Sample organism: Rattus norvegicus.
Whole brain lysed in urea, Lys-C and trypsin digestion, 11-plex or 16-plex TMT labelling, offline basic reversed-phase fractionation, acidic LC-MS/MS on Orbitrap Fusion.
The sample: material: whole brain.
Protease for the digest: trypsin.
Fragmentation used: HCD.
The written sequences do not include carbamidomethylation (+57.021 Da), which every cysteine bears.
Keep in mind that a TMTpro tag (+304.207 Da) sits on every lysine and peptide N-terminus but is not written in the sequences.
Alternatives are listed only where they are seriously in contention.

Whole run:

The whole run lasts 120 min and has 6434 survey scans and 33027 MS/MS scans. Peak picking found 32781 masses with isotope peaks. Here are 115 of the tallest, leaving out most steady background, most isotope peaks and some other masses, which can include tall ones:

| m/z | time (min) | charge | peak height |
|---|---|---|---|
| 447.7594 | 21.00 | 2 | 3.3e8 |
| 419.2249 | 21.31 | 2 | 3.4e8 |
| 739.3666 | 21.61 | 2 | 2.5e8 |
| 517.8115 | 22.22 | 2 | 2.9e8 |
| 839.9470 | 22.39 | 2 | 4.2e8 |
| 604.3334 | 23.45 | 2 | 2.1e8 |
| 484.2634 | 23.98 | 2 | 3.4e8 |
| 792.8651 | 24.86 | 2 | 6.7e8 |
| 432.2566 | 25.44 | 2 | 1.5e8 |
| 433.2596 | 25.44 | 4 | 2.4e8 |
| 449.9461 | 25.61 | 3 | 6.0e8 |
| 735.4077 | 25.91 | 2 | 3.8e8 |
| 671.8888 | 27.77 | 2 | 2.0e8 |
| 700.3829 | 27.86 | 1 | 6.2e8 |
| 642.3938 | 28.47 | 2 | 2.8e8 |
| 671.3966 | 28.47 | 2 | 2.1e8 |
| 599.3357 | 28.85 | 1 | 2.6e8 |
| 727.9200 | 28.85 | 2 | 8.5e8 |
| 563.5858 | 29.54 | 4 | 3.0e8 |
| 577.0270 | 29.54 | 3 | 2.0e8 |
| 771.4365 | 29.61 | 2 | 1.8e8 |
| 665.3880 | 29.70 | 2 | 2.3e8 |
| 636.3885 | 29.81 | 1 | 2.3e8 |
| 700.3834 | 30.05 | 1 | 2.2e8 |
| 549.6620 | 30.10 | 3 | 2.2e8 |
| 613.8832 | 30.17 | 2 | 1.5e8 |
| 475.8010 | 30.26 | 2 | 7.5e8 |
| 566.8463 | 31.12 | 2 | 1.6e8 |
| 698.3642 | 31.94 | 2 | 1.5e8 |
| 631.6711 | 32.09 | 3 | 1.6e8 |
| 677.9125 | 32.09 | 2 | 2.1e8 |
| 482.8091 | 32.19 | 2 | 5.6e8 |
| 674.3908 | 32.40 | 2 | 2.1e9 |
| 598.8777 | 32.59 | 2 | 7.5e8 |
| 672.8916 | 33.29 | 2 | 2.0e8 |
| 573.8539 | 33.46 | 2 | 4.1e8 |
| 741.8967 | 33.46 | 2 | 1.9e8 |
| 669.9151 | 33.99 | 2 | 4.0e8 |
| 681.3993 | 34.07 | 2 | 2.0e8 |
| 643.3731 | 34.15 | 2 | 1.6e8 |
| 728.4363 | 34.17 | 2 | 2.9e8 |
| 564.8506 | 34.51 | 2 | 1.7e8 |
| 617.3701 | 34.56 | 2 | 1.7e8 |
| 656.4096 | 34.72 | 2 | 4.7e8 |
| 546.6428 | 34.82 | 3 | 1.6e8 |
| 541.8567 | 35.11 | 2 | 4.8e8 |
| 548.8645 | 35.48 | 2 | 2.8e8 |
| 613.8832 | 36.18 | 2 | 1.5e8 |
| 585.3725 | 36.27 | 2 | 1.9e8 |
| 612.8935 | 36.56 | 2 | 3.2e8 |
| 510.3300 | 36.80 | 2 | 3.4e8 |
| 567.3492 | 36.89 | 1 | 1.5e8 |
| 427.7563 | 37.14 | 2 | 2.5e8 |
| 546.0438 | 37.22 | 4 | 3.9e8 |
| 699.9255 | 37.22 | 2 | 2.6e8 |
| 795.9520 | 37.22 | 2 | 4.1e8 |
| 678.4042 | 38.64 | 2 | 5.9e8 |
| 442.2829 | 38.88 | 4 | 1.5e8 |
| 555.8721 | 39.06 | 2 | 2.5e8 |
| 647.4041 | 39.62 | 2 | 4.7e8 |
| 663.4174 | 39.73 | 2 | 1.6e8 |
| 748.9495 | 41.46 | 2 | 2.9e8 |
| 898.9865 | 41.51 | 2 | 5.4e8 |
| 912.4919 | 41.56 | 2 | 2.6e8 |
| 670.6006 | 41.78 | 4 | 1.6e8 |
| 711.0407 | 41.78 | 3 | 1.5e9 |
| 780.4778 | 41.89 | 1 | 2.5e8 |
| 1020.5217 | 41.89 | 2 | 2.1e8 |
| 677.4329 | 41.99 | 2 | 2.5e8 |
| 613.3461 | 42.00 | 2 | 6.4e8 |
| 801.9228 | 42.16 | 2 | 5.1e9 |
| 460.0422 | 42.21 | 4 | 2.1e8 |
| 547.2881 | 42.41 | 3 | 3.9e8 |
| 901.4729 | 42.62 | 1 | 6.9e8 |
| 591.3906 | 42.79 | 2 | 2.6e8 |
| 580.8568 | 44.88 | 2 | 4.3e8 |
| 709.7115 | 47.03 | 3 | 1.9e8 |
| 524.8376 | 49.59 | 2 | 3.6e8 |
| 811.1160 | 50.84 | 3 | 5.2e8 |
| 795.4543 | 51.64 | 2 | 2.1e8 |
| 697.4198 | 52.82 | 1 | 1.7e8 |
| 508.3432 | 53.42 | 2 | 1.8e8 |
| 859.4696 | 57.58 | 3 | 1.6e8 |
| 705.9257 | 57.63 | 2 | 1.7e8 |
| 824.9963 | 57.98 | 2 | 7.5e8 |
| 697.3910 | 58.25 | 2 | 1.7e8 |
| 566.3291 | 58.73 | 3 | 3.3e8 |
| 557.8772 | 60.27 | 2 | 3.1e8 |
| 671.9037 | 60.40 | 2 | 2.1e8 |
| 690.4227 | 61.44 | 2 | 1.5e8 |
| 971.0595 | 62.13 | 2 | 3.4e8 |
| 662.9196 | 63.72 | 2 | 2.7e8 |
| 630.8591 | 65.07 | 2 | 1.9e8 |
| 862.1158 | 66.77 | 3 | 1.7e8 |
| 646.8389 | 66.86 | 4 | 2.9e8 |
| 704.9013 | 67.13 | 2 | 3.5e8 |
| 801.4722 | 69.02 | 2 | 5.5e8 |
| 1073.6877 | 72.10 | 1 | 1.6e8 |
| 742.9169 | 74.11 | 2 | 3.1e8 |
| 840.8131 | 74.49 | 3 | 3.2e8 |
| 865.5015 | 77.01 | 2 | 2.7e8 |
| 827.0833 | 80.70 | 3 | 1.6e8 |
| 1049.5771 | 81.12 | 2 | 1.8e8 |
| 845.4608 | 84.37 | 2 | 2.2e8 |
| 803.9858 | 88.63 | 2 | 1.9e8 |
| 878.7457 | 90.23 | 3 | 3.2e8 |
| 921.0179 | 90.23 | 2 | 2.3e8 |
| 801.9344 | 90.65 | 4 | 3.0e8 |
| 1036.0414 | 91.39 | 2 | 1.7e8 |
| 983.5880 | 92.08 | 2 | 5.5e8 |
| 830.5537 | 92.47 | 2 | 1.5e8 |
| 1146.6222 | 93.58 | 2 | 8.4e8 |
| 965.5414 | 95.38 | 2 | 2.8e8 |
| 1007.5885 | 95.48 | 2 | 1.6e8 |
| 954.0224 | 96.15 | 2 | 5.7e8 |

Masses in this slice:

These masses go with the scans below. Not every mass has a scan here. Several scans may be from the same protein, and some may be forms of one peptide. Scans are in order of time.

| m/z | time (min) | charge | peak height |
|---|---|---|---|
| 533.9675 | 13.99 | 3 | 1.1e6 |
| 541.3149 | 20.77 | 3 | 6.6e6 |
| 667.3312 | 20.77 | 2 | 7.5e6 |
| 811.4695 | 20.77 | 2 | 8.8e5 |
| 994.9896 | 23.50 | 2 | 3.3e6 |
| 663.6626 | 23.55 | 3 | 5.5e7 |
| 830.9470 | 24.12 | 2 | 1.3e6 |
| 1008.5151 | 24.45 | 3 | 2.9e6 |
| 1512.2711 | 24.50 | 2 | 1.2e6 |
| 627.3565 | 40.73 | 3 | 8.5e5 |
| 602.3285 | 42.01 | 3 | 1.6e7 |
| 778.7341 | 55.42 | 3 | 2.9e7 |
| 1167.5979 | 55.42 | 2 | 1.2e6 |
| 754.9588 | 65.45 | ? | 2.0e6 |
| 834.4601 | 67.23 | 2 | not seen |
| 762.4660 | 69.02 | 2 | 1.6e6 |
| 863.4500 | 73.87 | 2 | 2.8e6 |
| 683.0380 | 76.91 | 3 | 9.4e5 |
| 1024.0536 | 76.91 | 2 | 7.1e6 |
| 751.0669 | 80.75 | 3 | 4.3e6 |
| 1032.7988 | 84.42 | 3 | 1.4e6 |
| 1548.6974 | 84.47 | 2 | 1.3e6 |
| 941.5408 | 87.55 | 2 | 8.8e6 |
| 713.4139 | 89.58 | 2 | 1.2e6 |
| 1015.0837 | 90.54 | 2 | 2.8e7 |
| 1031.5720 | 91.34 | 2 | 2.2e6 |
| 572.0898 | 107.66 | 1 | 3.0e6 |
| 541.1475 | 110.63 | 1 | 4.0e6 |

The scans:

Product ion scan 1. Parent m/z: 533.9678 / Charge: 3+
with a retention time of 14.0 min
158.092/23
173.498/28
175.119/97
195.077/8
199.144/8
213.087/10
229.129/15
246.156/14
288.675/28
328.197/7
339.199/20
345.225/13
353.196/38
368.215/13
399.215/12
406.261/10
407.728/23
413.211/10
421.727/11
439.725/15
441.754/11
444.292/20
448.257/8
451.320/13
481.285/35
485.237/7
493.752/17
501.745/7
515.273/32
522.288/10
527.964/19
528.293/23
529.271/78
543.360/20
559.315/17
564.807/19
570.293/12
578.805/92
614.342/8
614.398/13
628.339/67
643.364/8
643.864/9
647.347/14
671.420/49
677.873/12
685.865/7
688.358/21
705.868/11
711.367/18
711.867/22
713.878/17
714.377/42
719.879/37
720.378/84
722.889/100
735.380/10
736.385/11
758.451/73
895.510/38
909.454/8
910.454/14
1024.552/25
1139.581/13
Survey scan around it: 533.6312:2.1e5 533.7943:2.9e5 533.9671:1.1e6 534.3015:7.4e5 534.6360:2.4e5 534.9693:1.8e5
Marked peaks: 175.119 y1 | 578.805 b8(2+) | 529.271 b7(2+) | 758.451 y8 | 628.339 b9(2+) | 671.420 y7 | 895.510 y9 | 353.196 b3(2+) | 288.675 b2(2+) | 1024.552 y10 | 158.092 y1-NH3 | 528.293 prec-NH3(3+) | 688.358 b3-NH3 | 444.292 y4 | 543.360 y5 | 527.964 prec-H2O(3+) | 493.752 b6(2+) | 559.315 b2-NH3 | 229.129 y2-NH3 | 246.156 y2 | 345.225 y3 | 614.398 y6 | 1139.581 y11 | 570.293 y11(2+) | 677.873 b10(2+) | 421.727 b4(2+) | 413.211 b4-NH3(2+) | 199.144 internal-VV | 448.257 y9(2+) | 485.237 b6-NH3(2+) | 328.197 y3-NH3
First choice: RDEHSGAVVVAR (confidence 0.99)
Source protein: MAGUK p55 subfamily member 3 (Mpp3, O88954)

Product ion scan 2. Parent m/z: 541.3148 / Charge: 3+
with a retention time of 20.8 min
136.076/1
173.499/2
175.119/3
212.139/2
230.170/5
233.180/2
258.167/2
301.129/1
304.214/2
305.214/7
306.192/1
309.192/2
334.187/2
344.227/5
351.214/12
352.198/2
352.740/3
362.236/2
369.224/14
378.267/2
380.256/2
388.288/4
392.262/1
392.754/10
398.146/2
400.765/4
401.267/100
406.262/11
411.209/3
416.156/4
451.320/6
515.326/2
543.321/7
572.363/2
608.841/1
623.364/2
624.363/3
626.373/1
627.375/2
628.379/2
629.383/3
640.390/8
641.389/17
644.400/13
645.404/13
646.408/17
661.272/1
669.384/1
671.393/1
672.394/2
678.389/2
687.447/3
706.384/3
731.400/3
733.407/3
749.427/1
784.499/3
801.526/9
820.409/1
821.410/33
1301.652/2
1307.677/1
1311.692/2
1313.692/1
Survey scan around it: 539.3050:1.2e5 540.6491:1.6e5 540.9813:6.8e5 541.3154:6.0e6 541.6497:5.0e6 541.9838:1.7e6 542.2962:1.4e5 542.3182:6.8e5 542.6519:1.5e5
Marked peaks: 401.267 y4(2+) | 821.410 b4 | 351.214 internal-PPR | 406.262 b1 | 392.754 y4-NH3(2+) | 801.526 y4 | 543.321 b2 | 305.214 intact tag | 451.320 y1 | 344.227 y3-NH3(2+) | 416.156 internal-HYD | 784.499 y4-NH3 | 411.209 b4(2+) | 706.384 b3 | 352.740 y3(2+) | 687.447 y3-NH3 | 678.389 a3 | 515.326 a2 | 304.214 y2(2+) | 378.267 a1 | 136.076 imm. Y | 608.841 y7(2+) | 301.129 internal-HY
First choice: THYDPPRK (confidence 0.99)
Source protein: Heterogeneous nuclear ribonucleoprotein H (Hnrnph1, Q8VHV7) (or a close relative)

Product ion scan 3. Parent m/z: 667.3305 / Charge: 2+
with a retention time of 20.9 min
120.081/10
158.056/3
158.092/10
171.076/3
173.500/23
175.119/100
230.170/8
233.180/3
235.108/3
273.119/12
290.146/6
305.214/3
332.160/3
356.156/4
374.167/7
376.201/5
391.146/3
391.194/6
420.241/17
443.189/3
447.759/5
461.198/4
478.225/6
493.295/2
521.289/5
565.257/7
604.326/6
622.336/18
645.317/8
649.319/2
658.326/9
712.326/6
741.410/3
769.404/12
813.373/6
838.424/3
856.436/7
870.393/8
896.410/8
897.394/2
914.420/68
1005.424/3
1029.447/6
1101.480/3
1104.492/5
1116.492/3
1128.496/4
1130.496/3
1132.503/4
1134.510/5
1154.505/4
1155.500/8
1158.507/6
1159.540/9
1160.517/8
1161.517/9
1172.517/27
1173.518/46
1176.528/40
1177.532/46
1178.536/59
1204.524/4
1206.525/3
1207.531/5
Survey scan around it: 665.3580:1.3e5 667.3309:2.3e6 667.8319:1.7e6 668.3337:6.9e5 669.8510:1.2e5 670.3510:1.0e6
Marked peaks: 175.119 y1 | 914.420 y8 | 622.336 b3 | 420.241 b1 | 273.119 y2-NH3 | 769.404 b4 | 120.081 imm. F | 158.092 y1-NH3 | 658.326 prec-H2O(2+) | 1159.540 b8 | 896.410 y8-H2O | 565.257 y5 | 856.436 b5 | 374.167 y3-NH3 | 604.326 b3-H2O | 813.373 y7 | 712.326 y6 | 290.146 y2 | 478.225 y4 | 391.194 y3 | 521.289 b2 | 461.198 y4-NH3 | 838.424 b5-H2O | 305.214 intact tag | 391.146 internal-SSTD | 235.108 internal-FS | 741.410 a4 | 493.295 a2 | 897.394 y8-NH3
First choice: DTTFSSTDR (confidence 0.99)
Source protein: Oligodendrocyte-myelin glycoprotein (Omg, F7EYB9)

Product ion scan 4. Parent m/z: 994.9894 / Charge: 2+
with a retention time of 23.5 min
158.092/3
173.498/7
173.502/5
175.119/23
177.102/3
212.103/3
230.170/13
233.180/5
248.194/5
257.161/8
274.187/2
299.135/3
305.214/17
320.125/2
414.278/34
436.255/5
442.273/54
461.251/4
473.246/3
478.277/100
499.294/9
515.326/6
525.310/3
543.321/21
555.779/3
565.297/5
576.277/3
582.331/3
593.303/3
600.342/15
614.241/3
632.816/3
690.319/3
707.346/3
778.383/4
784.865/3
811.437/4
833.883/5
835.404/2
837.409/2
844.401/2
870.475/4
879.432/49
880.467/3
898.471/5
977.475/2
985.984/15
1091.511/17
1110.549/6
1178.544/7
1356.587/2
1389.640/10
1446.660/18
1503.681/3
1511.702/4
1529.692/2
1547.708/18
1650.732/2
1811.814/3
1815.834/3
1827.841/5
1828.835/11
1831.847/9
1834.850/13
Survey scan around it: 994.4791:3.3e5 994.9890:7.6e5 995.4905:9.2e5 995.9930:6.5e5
Marked peaks: 478.277 y4 | 442.273 b1 | 879.432 y8 | 414.278 a1 | 175.119 y1 | 543.321 b2 | 1446.660 y14 | 1547.708 y15 | 1091.511 y10 | 305.214 intact tag | 985.984 prec-H2O(2+) | 600.342 b3 | 1389.640 y13 | 257.161 y2-NH3 | 1178.544 y11 | 1110.549 b8 | 515.326 a2 | 898.471 b6 | 778.383 y7 | 461.251 y4-NH3 | 870.475 a6 | 811.437 b5 | 1511.702 b12 | 576.277 y5-NH3 | 593.303 y5 | 555.779 b8(2+) | 158.092 y1-NH3 | 707.346 y6 | 632.816 b10-H2O(2+) | 299.135 internal-PNS | 525.310 b2-H2O | 614.241 internal-PDTAND | 212.103 internal-PN | 690.319 y6-NH3 | 880.467 b6-H2O | 582.331 b3-H2O | 784.865 b13(2+) | 274.187 y2 | 1529.692 y15-H2O | 320.125 internal-DGF
First choice: HTGPNSPDTANDGFVR (confidence 0.99)
Source protein: Heterogeneous nuclear ribonucleoprotein H (Hnrnph1, Q8VHV7) (or a close relative)

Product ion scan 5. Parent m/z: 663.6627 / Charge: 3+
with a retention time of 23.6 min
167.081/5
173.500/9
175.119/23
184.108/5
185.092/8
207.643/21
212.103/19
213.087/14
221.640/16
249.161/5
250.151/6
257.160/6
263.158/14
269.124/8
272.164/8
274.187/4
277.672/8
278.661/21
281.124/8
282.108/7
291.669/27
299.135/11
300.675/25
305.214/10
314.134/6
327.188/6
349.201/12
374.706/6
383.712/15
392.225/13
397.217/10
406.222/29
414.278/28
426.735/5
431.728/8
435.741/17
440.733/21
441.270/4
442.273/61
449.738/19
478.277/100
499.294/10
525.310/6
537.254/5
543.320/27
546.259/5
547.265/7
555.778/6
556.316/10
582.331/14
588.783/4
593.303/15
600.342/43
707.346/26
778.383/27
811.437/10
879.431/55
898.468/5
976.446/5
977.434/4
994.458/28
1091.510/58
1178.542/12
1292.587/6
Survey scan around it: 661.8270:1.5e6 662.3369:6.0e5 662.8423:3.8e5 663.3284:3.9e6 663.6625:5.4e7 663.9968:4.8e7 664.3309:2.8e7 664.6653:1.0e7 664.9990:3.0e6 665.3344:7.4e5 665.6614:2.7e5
Same neutral mass as scan 4, in a different charge state and at about the same time. Shared peaks include scan 4's y2, y4, y5, y6, y7, y8, y10 and y11.
Marked peaks: 478.277 y4 | 442.273 b1 | 1091.510 y10 | 879.431 y8 | 600.342 b3 | 406.222 b5(2+) | 994.458 y9 | 414.278 a1 | 778.383 y7 | 543.320 b2 | 291.669 b3-H2O(2+) | 707.346 y6 | 300.675 b3(2+) | 175.119 y1 | 440.733 b6-H2O(2+) | 449.738 b6(2+) | 212.103 internal-PN | 221.640 b1(2+) | 593.303 y5 | 582.331 b3-H2O | 213.087 internal-PD | 263.158 b2-H2O(2+) | 1178.542 y11 | 349.201 b4(2+) | 299.135 internal-PNS | 397.217 b5-H2O(2+) | 811.437 b5 | 305.214 intact tag | 272.164 b2(2+) | 185.092 internal-SP | 269.124 internal-GPN | 281.124 internal-PNS-H2O | 547.265 b8-NH3(2+) | 1292.587 y12 | 555.778 b8(2+) | 257.160 y2-NH3 | 525.310 b2-H2O | 314.134 internal-PDT | 184.108 internal-PN-CO | 976.446 y9-H2O | 167.081 internal-SP-H2O | 898.468 b6 | 537.254 y10-H2O(2+) | 546.259 y10(2+) | 977.434 y9-NH3 | 274.187 y2
First choice: HTGPNSPDTANDGFVR (confidence 0.99)
Source protein: Heterogeneous nuclear ribonucleoprotein H (Hnrnph1, Q8VHV7) (or a close relative)

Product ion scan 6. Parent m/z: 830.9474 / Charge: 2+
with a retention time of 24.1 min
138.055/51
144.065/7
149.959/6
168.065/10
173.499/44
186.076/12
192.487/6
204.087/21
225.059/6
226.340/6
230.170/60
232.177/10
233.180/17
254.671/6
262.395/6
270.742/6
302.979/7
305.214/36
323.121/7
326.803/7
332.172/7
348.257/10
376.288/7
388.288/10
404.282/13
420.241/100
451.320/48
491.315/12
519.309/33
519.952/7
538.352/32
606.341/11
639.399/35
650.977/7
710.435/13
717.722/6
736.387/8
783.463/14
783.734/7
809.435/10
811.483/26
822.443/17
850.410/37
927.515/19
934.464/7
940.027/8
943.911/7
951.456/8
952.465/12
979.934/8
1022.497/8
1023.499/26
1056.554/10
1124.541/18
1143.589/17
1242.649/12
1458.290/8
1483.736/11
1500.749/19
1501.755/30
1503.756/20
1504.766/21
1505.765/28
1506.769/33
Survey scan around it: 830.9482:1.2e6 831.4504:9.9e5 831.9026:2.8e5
Marked peaks: 420.241 b1 | 451.320 y1 | 850.410 b5 | 305.214 intact tag | 639.399 y3 | 519.309 b2 | 538.352 y2 | 811.483 y5 | 710.435 y4 | 491.315 a2 | 606.341 b3 | 1022.497 b7 | 951.456 b6
First choice: DVSEDTATSK (confidence 0.99)
Source protein: Similar to RalBP1 associated Eps domain containing protein 2 (RalBP1-interacting protein 2) (Predicted) (Reps2, A6K2P2)

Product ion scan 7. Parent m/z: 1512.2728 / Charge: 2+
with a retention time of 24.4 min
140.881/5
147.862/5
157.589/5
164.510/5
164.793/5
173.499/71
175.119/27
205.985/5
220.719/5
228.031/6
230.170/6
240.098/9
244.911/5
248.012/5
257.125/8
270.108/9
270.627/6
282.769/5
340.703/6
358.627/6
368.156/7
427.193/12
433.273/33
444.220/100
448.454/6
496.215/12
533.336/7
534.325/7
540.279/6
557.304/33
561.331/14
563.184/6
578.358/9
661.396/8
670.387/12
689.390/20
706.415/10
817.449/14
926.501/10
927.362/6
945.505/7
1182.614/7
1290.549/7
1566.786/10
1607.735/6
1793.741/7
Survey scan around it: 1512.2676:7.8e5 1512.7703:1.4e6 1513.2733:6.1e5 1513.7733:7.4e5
Marked peaks: 444.220 y4 | 433.273 b1 | 557.304 y5 | 175.119 y1 | 689.390 b3 | 561.331 b2 | 817.449 b4 | 427.193 y4-NH3 | 670.387 y6 | 926.501 y8 | 1566.786 y13 | 270.108 internal-PGD | 661.396 a3 | 257.125 internal-QQ | 533.336 a2 | 1182.614 y10 | 945.505 b5 | 540.279 y5-NH3
First choice: QQQQQQQQQQQQQQQQILPGDR (confidence 0.99)
Source protein: non-specific serine/threonine protein kinase (Mink1, A0A0G2JV77)

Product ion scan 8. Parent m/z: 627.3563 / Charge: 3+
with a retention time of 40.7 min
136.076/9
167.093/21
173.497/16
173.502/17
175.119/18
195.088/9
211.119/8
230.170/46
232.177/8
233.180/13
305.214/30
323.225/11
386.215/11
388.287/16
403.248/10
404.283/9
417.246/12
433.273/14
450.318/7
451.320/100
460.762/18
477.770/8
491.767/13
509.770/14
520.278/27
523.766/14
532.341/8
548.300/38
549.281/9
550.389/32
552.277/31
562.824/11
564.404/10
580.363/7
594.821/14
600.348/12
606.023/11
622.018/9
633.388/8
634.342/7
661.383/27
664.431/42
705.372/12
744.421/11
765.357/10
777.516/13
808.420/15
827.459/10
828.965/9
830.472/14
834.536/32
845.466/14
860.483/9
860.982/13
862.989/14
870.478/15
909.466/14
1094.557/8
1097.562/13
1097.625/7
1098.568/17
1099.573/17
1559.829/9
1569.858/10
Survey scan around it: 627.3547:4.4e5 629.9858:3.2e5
Marked peaks: 451.320 y1 | 664.431 y3 | 548.300 b2 | 550.389 y2 | 834.536 y5 | 552.277 b7(2+) | 305.214 intact tag | 661.383 b3 | 808.420 b4 | 909.466 b5 | 433.273 b1 | 845.466 b5-CH4SO | 523.766 b6(2+) | 777.516 y4 | 744.421 b4-CH4SO | 606.023 prec-CH4SO(3+) | 633.388 a3
First choice: QDLM[Oxidation]THGINVK (confidence 0.99)
Source protein: cysteine--tRNA ligase (Cars2, A0A8I5ZXZ9)

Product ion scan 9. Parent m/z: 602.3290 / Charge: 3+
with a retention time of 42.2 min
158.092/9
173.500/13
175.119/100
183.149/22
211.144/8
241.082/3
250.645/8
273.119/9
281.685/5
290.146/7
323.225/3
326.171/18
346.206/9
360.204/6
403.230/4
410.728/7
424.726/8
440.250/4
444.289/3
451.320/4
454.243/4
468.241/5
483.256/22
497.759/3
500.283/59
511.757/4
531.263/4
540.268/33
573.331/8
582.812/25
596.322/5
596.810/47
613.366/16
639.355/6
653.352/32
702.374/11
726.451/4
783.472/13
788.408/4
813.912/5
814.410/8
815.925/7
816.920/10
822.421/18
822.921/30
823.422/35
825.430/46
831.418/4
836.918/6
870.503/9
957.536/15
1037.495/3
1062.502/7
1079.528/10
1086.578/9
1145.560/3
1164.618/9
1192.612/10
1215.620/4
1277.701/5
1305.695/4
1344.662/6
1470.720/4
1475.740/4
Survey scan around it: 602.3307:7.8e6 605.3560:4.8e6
Marked peaks: 175.119 y1 | 500.283 y4 | 596.810 b8(2+) | 540.268 b7(2+) | 653.352 b9(2+) | 483.256 y4-NH3 | 183.149 internal-LP-CO | 326.171 internal-PID | 613.366 y5 | 957.536 y9 | 783.472 y7 | 702.374 b3-NH3 | 1079.528 b7 | 1192.612 b8 | 1164.618 a8 | 158.092 y1-NH3 | 273.119 y2-NH3 | 870.503 y8 | 1086.578 y10 | 211.144 internal-LP | 573.331 b2-NH3 | 424.726 b4(2+) | 250.645 y4(2+) | 290.146 y2 | 1062.502 b7-NH3 | 1344.662 y12 | 360.204 b3(2+) | 1277.701 a9 | 596.322 prec-H2O(3+) | 468.241 b5(2+) | 831.418 b4-NH3 | 1215.620 y11 | 726.451 y6 | 1305.695 b9 | 403.230 y3 | 511.757 b6(2+) | 531.263 b7-H2O(2+)
First choice: REEESSGLLPIDR (confidence 0.99)
Source protein: LIM domain 7 (Lmo7, A0ABK0LP56)

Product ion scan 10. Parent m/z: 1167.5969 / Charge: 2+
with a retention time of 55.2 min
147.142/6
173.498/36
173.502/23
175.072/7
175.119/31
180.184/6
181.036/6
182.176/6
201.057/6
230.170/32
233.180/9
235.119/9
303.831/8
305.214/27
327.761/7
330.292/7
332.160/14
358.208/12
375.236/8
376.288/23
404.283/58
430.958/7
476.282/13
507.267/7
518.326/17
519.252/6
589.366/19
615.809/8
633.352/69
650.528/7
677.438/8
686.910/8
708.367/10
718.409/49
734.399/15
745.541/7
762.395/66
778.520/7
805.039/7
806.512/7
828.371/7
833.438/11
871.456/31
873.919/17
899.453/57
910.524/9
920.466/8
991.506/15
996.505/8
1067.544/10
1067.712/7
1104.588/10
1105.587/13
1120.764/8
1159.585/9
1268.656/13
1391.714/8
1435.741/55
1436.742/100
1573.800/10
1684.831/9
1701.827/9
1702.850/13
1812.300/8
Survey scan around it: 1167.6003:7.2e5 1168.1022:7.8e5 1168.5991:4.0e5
Marked peaks: 633.352 b3 | 762.395 b4 | 404.283 b1 | 899.453 b5 | 1435.741 y13 | 718.409 y6 | 175.119 y1 | 871.456 a5 | 305.214 intact tag | 376.288 a1 | 589.366 y5 | 518.326 b2 | 991.506 y9 | 734.399 a4 | 332.160 internal-PAY | 1105.587 y10 M+1 | 476.282 y4 | 358.208 y3-NH3 | 833.438 y7 | 1104.588 y10 | 1067.544 b7 | 235.119 internal-HP | 920.466 y8 | 375.236 y3 | 996.505 b6
First choice: VNDEHPAYLASDEITTVR (confidence 0.99)
Source protein: Dynamin-like GTPase OPA1, mitochondrial (Opa1, Q2TA68)

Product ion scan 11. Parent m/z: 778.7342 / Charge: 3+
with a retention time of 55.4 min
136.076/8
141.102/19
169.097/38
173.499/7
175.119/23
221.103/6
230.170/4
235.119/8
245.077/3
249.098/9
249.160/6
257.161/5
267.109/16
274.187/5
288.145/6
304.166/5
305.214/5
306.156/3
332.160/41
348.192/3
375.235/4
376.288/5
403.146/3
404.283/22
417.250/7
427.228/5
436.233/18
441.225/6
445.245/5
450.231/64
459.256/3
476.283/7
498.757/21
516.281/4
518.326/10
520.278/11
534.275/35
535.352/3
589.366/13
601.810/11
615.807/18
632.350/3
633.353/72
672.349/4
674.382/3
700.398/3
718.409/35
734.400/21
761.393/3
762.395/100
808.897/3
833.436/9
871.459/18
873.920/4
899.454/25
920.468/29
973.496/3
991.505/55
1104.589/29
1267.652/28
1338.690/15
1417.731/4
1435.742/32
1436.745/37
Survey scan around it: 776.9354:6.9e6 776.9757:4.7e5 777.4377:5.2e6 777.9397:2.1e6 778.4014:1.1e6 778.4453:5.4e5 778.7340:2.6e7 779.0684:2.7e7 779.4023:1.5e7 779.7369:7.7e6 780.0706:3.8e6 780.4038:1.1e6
Same neutral mass as scan 10, in a different charge state and at about the same time. The peaks in common include scan 10's y4, y5, y6, y7, y8, y9, y10 and y13.
Marked peaks: 762.395 b4 | 633.353 b3 | 450.231 b5(2+) | 991.505 y9 | 332.160 internal-PAY | 169.097 internal-PA | 1436.745 y13 M+1 | 534.275 b7(2+) | 718.409 y6 | 1435.742 y13 | 920.468 y8 | 1104.589 y10 | 1267.652 y11 | 899.454 b5 | 175.119 y1 | 404.283 b1 | 498.757 b6(2+) | 734.400 a4 | 141.102 internal-PA-CO | 871.459 a5 | 615.807 b8(2+) | 267.109 internal-EH | 1338.690 y12 | 589.366 y5 | 518.326 b2 | 249.098 internal-EH-H2O | 833.436 y7 | 136.076 imm. Y | 235.119 internal-HP | 476.283 y4 | 441.225 b5-H2O(2+) | 257.161 y2-NH3 | 445.245 internal-PAYL | 376.288 a1 | 274.187 y2 | 305.214 intact tag | 375.235 y3 | 672.349 b9(2+) | 516.281 internal-PAYLA | 1417.731 y13-H2O | 700.398 y6-H2O | 245.077 internal-DE | 808.897 b12(2+) | 348.192 internal-AYL | 403.146 internal-ASDE | 459.256 y4-NH3 | 306.156 internal-HPA | 973.496 y9-H2O
First choice: VNDEHPAYLASDEITTVR (confidence 0.99)
Source protein: Dynamin-like GTPase OPA1, mitochondrial (Opa1, Q2TA68)

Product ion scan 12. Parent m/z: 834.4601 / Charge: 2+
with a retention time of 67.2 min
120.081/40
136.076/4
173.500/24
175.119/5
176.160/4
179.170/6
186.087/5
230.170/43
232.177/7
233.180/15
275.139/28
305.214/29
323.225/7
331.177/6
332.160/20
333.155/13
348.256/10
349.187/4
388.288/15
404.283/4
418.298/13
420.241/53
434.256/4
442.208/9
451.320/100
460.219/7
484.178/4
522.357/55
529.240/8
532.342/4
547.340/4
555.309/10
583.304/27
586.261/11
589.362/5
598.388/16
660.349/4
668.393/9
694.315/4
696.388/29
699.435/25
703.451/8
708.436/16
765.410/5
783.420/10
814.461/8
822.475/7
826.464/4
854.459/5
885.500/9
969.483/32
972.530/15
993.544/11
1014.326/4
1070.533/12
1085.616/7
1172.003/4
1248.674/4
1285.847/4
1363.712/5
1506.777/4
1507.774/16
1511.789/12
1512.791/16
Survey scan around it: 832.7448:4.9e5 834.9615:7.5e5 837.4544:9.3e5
Marked peaks: 451.320 y1 | 420.241 b1 | 120.081 imm. F | 969.483 b6 | 305.214 intact tag | 696.388 b3 | 583.304 b2 | 699.435 y3 | 598.388 y2 | 972.530 y6 | 1070.533 b7 | 783.420 b4 | 555.309 a2 | 885.500 y5 | 668.393 a3 | 814.461 y4 | 1085.616 y7 | 854.459 b5 | 765.410 b4-H2O | 136.076 imm. Y | 1248.674 y8 | 826.464 a5
First choice: DYLSADTFK (confidence 0.99)
Source protein: Endoplasmic reticulum aminopeptidase 1 (Erap1, Q9JJ22)

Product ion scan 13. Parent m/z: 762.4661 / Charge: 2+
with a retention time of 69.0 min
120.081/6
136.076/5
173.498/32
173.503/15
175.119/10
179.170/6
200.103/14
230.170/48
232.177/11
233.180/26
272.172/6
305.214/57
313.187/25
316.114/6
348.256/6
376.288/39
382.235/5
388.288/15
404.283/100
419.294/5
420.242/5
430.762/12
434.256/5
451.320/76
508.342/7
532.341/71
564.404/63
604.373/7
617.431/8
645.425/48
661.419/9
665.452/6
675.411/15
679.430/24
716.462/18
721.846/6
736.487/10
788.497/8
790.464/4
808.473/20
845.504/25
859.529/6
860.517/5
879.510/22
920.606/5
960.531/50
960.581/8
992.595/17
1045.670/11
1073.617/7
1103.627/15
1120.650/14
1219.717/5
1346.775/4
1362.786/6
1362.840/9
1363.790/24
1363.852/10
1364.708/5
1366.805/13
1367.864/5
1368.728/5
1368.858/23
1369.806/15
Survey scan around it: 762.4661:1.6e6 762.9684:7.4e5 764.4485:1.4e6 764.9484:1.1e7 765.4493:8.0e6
Marked peaks: 404.283 b1 | 451.320 y1 | 532.341 b2 | 564.404 y2 | 305.214 intact tag | 960.531 b6 | 645.425 b3 | 376.288 a1 | 845.504 b5 | 313.187 internal-QLA | 679.430 y3 | 879.510 y5 | 808.473 y4 | 716.462 b4 | 992.595 y6 | 1103.627 y7-NH3 | 1120.650 y7 | 661.419 y3-H2O | 617.431 a3 | 1073.617 b7 | 316.114 internal-AED | 790.464 y4-H2O
First choice: VQLAEDLK (confidence 0.99)
Source protein: Dynamin-like GTPase OPA1, mitochondrial (Opa1, Q2TA68)

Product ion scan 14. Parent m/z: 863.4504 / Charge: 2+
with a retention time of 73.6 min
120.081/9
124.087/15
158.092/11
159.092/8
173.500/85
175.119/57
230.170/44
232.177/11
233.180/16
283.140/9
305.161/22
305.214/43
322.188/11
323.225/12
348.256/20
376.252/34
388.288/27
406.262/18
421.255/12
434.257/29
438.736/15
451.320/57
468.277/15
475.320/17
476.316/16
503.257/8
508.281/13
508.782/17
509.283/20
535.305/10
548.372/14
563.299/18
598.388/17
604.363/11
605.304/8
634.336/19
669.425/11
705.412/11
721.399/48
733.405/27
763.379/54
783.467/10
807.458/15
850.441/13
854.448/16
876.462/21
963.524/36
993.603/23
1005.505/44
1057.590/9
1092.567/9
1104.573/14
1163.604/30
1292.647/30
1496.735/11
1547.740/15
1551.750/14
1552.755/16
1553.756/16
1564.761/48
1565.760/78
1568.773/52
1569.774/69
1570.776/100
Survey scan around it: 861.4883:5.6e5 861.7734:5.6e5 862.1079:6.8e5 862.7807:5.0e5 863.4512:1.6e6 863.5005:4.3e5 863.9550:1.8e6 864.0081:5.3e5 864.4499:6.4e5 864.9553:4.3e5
Marked peaks: 175.119 y1 | 763.379 b4 | 721.399 y6 | 1005.505 b6 | 305.214 intact tag | 963.524 y8 | 1163.604 y10 | 1292.647 y11 | 434.257 b1 | 305.161 y2-NH3 | 876.462 b5 | 634.336 b3 | 563.299 b2 | 406.262 a1 | 854.448 prec-H2O(2+) | 1104.573 b7 | 850.441 y7 | 421.255 y3 | 158.092 y1-NH3 | 322.188 y2 | 535.305 a2 | 120.081 imm. F | 1092.567 y9 | 605.304 y5-NH3
First choice: EEAELEVNSVFR (confidence 0.99)
Source protein: UMP-CMP kinase 2, mitochondrial (Cmpk2, D3ZC63)

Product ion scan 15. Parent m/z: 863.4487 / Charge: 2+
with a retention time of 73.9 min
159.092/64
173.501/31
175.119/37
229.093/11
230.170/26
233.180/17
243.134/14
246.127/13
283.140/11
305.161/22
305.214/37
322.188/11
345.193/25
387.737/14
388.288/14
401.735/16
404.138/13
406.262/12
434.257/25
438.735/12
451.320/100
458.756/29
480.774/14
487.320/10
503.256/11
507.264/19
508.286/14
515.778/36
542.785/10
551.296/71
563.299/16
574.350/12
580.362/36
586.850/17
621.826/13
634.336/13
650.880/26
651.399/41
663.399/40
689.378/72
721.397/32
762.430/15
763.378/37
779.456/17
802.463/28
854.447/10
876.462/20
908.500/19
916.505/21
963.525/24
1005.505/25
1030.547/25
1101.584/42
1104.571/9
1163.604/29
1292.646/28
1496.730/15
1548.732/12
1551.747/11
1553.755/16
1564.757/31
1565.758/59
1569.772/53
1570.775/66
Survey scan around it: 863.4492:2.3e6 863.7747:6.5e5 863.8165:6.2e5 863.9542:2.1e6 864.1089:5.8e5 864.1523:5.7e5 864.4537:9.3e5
Same precursor as scan 14 and at about the same time. Recurring here: scan 14's b6, b7, y1, y2, y6, y8, y10 and y11.
Marked peaks: 305.214 intact tag | 763.378 b4 | 175.119 y1 | 721.397 y6 | 1163.604 y10 | 1292.646 y11 | 434.257 b1 | 1005.505 b6 | 963.525 y8 | 305.161 y2-NH3 | 876.462 b5 | 563.299 b2 | 508.286 y4 | 634.336 b3 | 406.262 a1 | 322.188 y2 | 854.447 prec-H2O(2+) | 1104.571 b7
First choice: EEAELEVNSVFR (confidence 0.99)
Source protein: UMP-CMP kinase 2, mitochondrial (Cmpk2, D3ZC63)

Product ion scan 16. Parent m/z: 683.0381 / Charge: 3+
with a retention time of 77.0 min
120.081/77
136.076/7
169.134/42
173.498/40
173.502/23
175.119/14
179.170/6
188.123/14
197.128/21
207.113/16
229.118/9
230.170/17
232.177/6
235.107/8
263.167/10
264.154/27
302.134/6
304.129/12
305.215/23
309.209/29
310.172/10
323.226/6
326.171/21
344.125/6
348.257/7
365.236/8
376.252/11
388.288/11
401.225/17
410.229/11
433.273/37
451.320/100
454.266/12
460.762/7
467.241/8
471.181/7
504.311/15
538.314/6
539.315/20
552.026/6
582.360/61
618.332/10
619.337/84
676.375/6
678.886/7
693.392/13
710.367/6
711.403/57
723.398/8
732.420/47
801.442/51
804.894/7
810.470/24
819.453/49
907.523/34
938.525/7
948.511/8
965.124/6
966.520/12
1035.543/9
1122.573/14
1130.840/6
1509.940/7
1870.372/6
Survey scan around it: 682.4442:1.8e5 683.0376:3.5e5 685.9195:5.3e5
Marked peaks: 451.320 y1 | 619.337 b3 | 120.081 imm. F | 582.360 y2 | 711.403 y3 | 801.442 b5-H2O | 819.453 b5 | 732.420 b4 | 169.134 internal-PV-CO | 433.273 b1 | 907.523 y5 | 810.470 y4 | 305.215 intact tag | 326.171 internal-PVE | 197.128 internal-PV | 207.113 internal-SF-CO | 504.311 b2 | 1122.573 b8-H2O | 693.392 y3-H2O | 966.520 b6 | 454.266 y5(2+) | 229.118 internal-DL | 1035.543 b7-H2O | 948.511 b6-H2O | 235.107 internal-SF | 938.525 a6
First choice: QADLSFSSPVEMK (confidence 0.99)
Source protein: Heterogeneous nuclear ribonucleoprotein C (Hnrnpc, G3V9R8)

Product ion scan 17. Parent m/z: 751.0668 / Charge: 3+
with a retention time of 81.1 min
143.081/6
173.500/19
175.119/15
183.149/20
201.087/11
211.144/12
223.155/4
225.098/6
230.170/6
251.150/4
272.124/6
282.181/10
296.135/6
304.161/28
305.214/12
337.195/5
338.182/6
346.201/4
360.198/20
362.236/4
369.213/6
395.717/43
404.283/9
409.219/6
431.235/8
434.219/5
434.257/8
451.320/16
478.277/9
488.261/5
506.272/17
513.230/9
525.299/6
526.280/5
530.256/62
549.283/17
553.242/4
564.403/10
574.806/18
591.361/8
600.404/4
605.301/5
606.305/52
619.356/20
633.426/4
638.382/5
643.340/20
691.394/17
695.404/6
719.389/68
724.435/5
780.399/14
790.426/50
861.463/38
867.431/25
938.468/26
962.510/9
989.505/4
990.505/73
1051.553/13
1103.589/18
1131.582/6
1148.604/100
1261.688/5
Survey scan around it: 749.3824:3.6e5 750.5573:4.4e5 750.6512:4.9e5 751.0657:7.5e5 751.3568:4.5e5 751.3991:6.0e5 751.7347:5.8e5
Marked peaks: 1148.604 y10 | 990.505 b7 | 719.389 b4 | 530.256 y4 | 606.305 b3 | 790.426 b5 | 861.463 b6 | 304.161 y2 | 938.468 y8 | 867.431 y7 | 183.149 internal-IP-CO | 643.340 y5 | 619.356 internal-PLASHI | 1103.589 b8 | 574.806 y10(2+) | 506.272 internal-PLASH | 549.283 b2 | 691.394 a4 | 175.119 y1 | 780.399 y6 | 1051.553 y9 | 211.144 internal-IP | 305.214 intact tag | 201.087 internal-AE | 282.181 internal-PLA | 962.510 a7 | 513.230 y4-NH3 | 434.257 b1 | 338.182 internal-SHI | 369.213 internal-PLAS | 225.098 internal-SH | 296.135 internal-ASH | 272.124 internal-AAE | 1131.582 y10-NH3 | 409.219 internal-LASH | 143.081 internal-AA | 1261.688 y11 | 434.219 y7(2+) | 526.280 y9(2+) | 251.150 internal-HI | 223.155 internal-HI-CO
First choice: EDGIAAEIPLASHIPEER (confidence 0.99)
Source protein: LIM domain 7 (Lmo7, A0ABK0LP56)

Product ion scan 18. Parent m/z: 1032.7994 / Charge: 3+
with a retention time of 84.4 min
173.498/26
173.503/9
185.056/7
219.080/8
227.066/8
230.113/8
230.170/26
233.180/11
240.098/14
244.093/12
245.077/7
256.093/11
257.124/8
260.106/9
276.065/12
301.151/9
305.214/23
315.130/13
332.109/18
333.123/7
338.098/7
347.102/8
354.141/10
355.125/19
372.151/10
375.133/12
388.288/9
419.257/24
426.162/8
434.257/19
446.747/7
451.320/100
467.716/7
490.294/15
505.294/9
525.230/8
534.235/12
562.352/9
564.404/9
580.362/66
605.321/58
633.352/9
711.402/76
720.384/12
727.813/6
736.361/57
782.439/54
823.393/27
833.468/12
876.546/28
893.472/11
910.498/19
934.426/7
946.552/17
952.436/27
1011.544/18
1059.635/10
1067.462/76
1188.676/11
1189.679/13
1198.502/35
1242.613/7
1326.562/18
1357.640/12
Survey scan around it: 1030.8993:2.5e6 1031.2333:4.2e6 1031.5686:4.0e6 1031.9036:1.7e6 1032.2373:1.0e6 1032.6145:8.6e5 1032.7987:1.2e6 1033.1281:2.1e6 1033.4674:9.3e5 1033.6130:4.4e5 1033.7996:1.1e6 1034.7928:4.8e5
Marked peaks: 451.320 y1 | 1067.462 b7 | 711.402 y3 | 580.362 y2 | 605.321 b3 | 736.361 b4 | 782.439 y4 | 1198.502 b8 | 952.436 b6 | 823.393 b5 | 419.257 b1 | 305.214 intact tag | 910.498 y5 | 1326.562 b9 | 332.109 internal-SED | 1011.544 y6 | 490.294 b2 | 315.130 internal-QDA | 276.065 internal-DC | 375.133 internal-DMQ | 244.093 internal-QD | 1357.640 y9 | 893.472 y5-NH3 | 372.151 internal-QQD | 260.106 internal-MQ | 562.352 y2-H2O | 301.151 internal-ATQ | 347.102 internal-DCA | 219.080 internal-MS | 257.124 internal-QQ | 227.066 internal-ED-H2O | 230.113 internal-TQ | 333.123 internal-CAT | 1242.613 y8 | 934.426 b6-H2O | 446.747 y5-H2O(2+) | 245.077 internal-ED
First choice: NADMSEDMQQDAVDCATQAMEK (confidence 0.99)
Source protein: Dynein light chain 2, cytoplasmic (Dynll2, Q78P75)

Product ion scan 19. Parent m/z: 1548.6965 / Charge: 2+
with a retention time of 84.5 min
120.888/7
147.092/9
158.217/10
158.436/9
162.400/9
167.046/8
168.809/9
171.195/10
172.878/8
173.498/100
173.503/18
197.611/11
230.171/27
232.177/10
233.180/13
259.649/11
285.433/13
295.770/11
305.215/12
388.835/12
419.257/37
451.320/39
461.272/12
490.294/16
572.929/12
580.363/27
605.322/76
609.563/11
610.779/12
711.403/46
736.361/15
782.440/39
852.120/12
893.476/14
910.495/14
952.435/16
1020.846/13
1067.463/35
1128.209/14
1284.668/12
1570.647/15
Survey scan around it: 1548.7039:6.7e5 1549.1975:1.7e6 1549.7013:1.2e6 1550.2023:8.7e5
The same neutral mass as scan 18, in a different charge state and at about the same time. Shared peaks include scan 18's b4, b6, b7, y1, y2, y3, y4 and y5.
Marked peaks: 605.322 b3 | 711.403 y3 | 782.440 y4 | 451.320 y1 | 419.257 b1 | 1067.463 b7 | 580.363 y2 | 490.294 b2 | 952.435 b6 | 736.361 b4 | 910.495 y5 | 893.476 y5-NH3 | 305.215 intact tag
First choice: NADMSEDMQQDAVDCATQAMEK (confidence 0.99)
Source protein: Dynein light chain 2, cytoplasmic (Dynll2, Q78P75)

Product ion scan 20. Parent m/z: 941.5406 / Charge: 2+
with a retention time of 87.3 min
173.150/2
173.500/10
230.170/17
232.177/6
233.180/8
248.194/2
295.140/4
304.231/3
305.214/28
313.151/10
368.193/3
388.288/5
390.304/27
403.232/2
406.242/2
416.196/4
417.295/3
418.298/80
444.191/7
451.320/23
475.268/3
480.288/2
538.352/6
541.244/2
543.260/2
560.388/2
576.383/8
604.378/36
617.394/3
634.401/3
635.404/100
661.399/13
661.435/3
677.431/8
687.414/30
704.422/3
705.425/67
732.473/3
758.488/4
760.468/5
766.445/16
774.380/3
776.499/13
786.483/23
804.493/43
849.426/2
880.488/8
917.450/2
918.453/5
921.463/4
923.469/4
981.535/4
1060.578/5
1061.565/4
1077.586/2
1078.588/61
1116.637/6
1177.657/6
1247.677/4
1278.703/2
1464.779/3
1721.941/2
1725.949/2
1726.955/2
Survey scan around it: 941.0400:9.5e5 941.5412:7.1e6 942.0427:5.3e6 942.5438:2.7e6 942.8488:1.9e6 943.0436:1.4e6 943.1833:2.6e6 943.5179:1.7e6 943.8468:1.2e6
Marked peaks: 635.404 y3 | 418.298 b1 | 705.425 b3 | 1078.588 y7 | 804.493 b4 | 604.378 b2 | 687.414 b3-H2O | 305.214 intact tag | 390.304 a1 | 786.483 b4-H2O | 451.320 y1 | 766.445 y4 | 776.499 a4 | 313.151 internal-PTN | 880.488 y5 | 576.383 a2 | 677.431 a3 | 444.191 internal-PTNM | 1116.637 b7 | 538.352 y2 | 1177.657 y8 | 1060.578 y7-H2O | 295.140 internal-PTN-H2O | 1061.565 y7-NH3 | 981.535 y6 | 1247.677 b8 | 617.394 y3-H2O | 1464.779 y10 | 1278.703 y9 | 541.244 internal-PTNMP
First choice: LWTVPTNMPSK (confidence 0.99)
Source protein: Oligodendrocyte-myelin glycoprotein (Omg, F7EYB9)

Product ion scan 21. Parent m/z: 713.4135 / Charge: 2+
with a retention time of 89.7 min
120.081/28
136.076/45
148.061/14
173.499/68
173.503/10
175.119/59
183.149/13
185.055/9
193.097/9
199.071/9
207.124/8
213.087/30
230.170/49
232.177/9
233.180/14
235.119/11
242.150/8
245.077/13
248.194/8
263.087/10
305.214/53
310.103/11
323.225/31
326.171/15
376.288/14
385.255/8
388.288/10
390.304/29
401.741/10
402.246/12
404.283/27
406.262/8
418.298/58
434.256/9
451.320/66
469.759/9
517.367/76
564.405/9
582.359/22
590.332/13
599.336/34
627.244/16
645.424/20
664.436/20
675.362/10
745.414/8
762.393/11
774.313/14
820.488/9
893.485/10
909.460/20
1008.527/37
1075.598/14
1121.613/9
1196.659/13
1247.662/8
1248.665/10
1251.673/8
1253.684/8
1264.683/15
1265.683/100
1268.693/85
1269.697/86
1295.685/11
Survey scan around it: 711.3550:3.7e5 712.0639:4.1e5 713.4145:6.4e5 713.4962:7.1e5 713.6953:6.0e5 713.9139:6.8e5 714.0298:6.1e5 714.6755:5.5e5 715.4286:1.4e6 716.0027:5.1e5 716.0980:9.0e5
Marked peaks: 517.367 b2 | 175.119 y1 | 418.298 b1 | 305.214 intact tag | 1008.527 y9 | 390.304 a1 | 120.081 imm. F | 664.436 b3 | 909.460 y8 | 402.246 y4 | 762.393 y7 | 893.485 b5-H2O | 675.362 y6 | 242.150 internal-LAG
First choice: LVFSCLAGVR (confidence 0.99)
Source protein: Thiosulfate sulfurtransferase like domain containing 3 (Tstd3, A0ABK0LHM8)

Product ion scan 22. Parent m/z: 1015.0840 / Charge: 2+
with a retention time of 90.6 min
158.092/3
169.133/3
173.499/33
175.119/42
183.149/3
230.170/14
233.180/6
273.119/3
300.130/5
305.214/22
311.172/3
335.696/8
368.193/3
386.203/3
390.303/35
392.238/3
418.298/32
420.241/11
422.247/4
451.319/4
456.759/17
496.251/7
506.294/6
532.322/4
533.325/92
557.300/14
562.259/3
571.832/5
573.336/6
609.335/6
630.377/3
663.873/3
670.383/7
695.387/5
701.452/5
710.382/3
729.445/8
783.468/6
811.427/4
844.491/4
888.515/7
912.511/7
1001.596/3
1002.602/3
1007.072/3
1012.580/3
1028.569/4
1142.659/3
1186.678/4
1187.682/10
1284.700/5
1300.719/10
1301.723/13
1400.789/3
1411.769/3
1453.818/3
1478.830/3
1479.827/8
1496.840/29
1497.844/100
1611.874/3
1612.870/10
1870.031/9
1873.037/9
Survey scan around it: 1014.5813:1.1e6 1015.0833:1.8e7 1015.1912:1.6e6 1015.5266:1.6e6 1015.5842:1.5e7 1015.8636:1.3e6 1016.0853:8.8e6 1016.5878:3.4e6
Marked peaks: 533.325 b2 | 175.119 y1 | 390.303 a1 | 418.298 b1 | 1496.840 y14 | 305.214 intact tag | 1301.723 y12 M+1 | 1300.719 y12 | 729.445 b4 | 1479.827 y14-NH3 | 496.251 internal-PVNGQ | 888.515 y8 | 609.335 internal-PVNGQI | 573.336 y5 | 701.452 a4 | 300.130 internal-NGQ | 1028.569 b7 | 1186.678 y11 | 273.119 y2-NH3 | 368.193 internal-PVNG | 1002.602 y9 M+1 | 386.203 y3-NH3 | 1001.596 y9 | 630.377 b3 | 158.092 y1-NH3 | 311.172 internal-PVN | 1611.874 y15 | 1478.830 y14-H2O
First choice: IDPVNGQITTIAVLDR (confidence 0.99)
Source protein: Cadherin-2 (Cdh2, Q9Z1Y3)
Probable second peptide in the scan: DHIIEVVGSSMPLIGDHQDEDK, 3+, precursor 1014.86. Ions: 451.319 y1 | 557.300 b2 | 670.383 b3 | 695.387 y3 | 783.468 b4 | 912.511 b5

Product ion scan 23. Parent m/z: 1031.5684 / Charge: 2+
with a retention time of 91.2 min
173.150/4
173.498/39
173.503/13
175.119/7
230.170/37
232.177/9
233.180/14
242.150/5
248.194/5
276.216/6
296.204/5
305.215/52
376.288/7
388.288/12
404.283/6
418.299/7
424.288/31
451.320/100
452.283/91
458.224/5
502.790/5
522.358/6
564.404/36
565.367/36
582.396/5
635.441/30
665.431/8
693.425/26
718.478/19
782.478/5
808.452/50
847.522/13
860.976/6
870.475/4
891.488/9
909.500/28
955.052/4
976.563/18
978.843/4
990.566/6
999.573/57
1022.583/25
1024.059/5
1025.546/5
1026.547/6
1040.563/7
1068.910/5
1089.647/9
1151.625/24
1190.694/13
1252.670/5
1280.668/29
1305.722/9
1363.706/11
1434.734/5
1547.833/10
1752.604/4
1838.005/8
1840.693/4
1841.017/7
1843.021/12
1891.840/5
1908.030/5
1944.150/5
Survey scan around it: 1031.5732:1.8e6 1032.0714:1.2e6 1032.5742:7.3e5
Marked peaks: 451.320 y1 | 452.283 b1 | 999.573 prec-CH4SO(2+) | 305.215 intact tag | 808.452 b4 | 565.367 b2 | 564.404 y2 | 424.288 a1 | 635.441 y3 | 1280.668 b8 | 909.500 b5 | 693.425 b3 | 1022.583 b6 | 1151.625 b7 | 718.478 y4-CH4SO | 976.563 y6-CH4SO | 1190.694 y8-CH4SO | 847.522 y5-CH4SO | 1363.706 b9-CH4SO | 1547.833 b11-CH4SO | 1305.722 y9-CH4SO | 1089.647 y7-CH4SO | 891.488 b5-H2O | 665.431 a3 | 1040.563 y6 | 458.224 internal-LQDT | 1434.734 b10-CH4SO | 242.150 internal-LQ | 1252.670 a8 | 782.478 y4
First choice: FLQDTIEEM[Oxidation]ALK (confidence 0.99)
Source protein: Mitochondrial proton/calcium exchanger protein (Letm1, Q5XIN6)

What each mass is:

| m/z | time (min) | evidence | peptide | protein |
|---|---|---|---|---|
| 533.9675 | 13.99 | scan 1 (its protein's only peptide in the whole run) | RDEHSGAVVVAR | Mpp3 (rests on one peptide) |
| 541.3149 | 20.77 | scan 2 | THYDPPRK | Hnrnph1 (or a close relative) |
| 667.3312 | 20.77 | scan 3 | DTTFSSTDR | Omg |
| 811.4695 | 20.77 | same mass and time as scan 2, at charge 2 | THYDPPRK | Hnrnph1 (or a close relative) |
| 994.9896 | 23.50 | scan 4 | HTGPNSPDTANDGFVR | Hnrnph1 (or a close relative) |
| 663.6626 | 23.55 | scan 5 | HTGPNSPDTANDGFVR | Hnrnph1 (or a close relative) |
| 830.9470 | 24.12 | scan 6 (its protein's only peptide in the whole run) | DVSEDTATSK | Reps2 (rests on one peptide) |
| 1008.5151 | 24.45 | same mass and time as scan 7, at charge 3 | QQQQQQQQQQQQQQQQILPGDR | Mink1 |
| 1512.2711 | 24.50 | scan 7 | QQQQQQQQQQQQQQQQILPGDR | Mink1 |
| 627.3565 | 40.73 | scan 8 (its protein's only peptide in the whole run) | QDLM[Oxidation]THGINVK | Cars2 (rests on one peptide) |
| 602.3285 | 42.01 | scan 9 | REEESSGLLPIDR | Lmo7 |
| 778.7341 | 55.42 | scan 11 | VNDEHPAYLASDEITTVR | Opa1 |
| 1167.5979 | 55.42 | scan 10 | VNDEHPAYLASDEITTVR | Opa1 |
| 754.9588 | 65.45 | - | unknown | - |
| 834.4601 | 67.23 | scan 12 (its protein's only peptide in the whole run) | DYLSADTFK | Erap1 (rests on one peptide) |
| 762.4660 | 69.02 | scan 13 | VQLAEDLK | Opa1 |
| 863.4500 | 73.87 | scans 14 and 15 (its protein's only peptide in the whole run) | EEAELEVNSVFR | Cmpk2 (rests on one peptide) |
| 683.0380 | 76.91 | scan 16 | QADLSFSSPVEMK | Hnrnpc |
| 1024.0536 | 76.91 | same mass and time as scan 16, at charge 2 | QADLSFSSPVEMK | Hnrnpc |
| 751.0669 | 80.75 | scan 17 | EDGIAAEIPLASHIPEER | Lmo7 |
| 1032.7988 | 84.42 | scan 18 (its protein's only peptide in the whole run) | NADMSEDMQQDAVDCATQAMEK | Dynll2 (rests on one peptide) |
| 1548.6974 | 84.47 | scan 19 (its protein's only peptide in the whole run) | NADMSEDMQQDAVDCATQAMEK | Dynll2 (rests on one peptide) |
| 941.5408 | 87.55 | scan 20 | LWTVPTNMPSK | Omg |
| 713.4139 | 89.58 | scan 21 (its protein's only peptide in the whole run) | LVFSCLAGVR | Tstd3 (rests on one peptide) |
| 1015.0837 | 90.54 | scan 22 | IDPVNGQITTIAVLDR | Cdh2 |
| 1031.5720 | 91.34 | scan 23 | FLQDTIEEM[Oxidation]ALK | Letm1 |
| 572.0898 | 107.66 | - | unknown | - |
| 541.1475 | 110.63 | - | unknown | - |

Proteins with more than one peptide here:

- Scans 2, 4 and 5: 2 peptides of Heterogeneous nuclear ribonucleoprotein H (Hnrnph1, Q8VHV7). These scans cover residues 99-114 and 193-200 of its 449 residues. Each could also come from a close relative.
- Scans 3 and 20: 2 peptides of Oligodendrocyte-myelin glycoprotein (Omg, F7EYB9). These scans cover residues 161-171 and 324-332 of its 443 residues.
- Scans 9 and 17: 2 peptides of LIM domain 7 (Lmo7, A0ABK0LP56). These scans cover residues 800-817 and 1459-1471 of its 1729 residues.
- Scans 10, 11 and 13: 2 peptides of Dynamin-like GTPase OPA1, mitochondrial (Opa1, Q2TA68). These scans cover residues 801-818 and 933-940 of its 960 residues.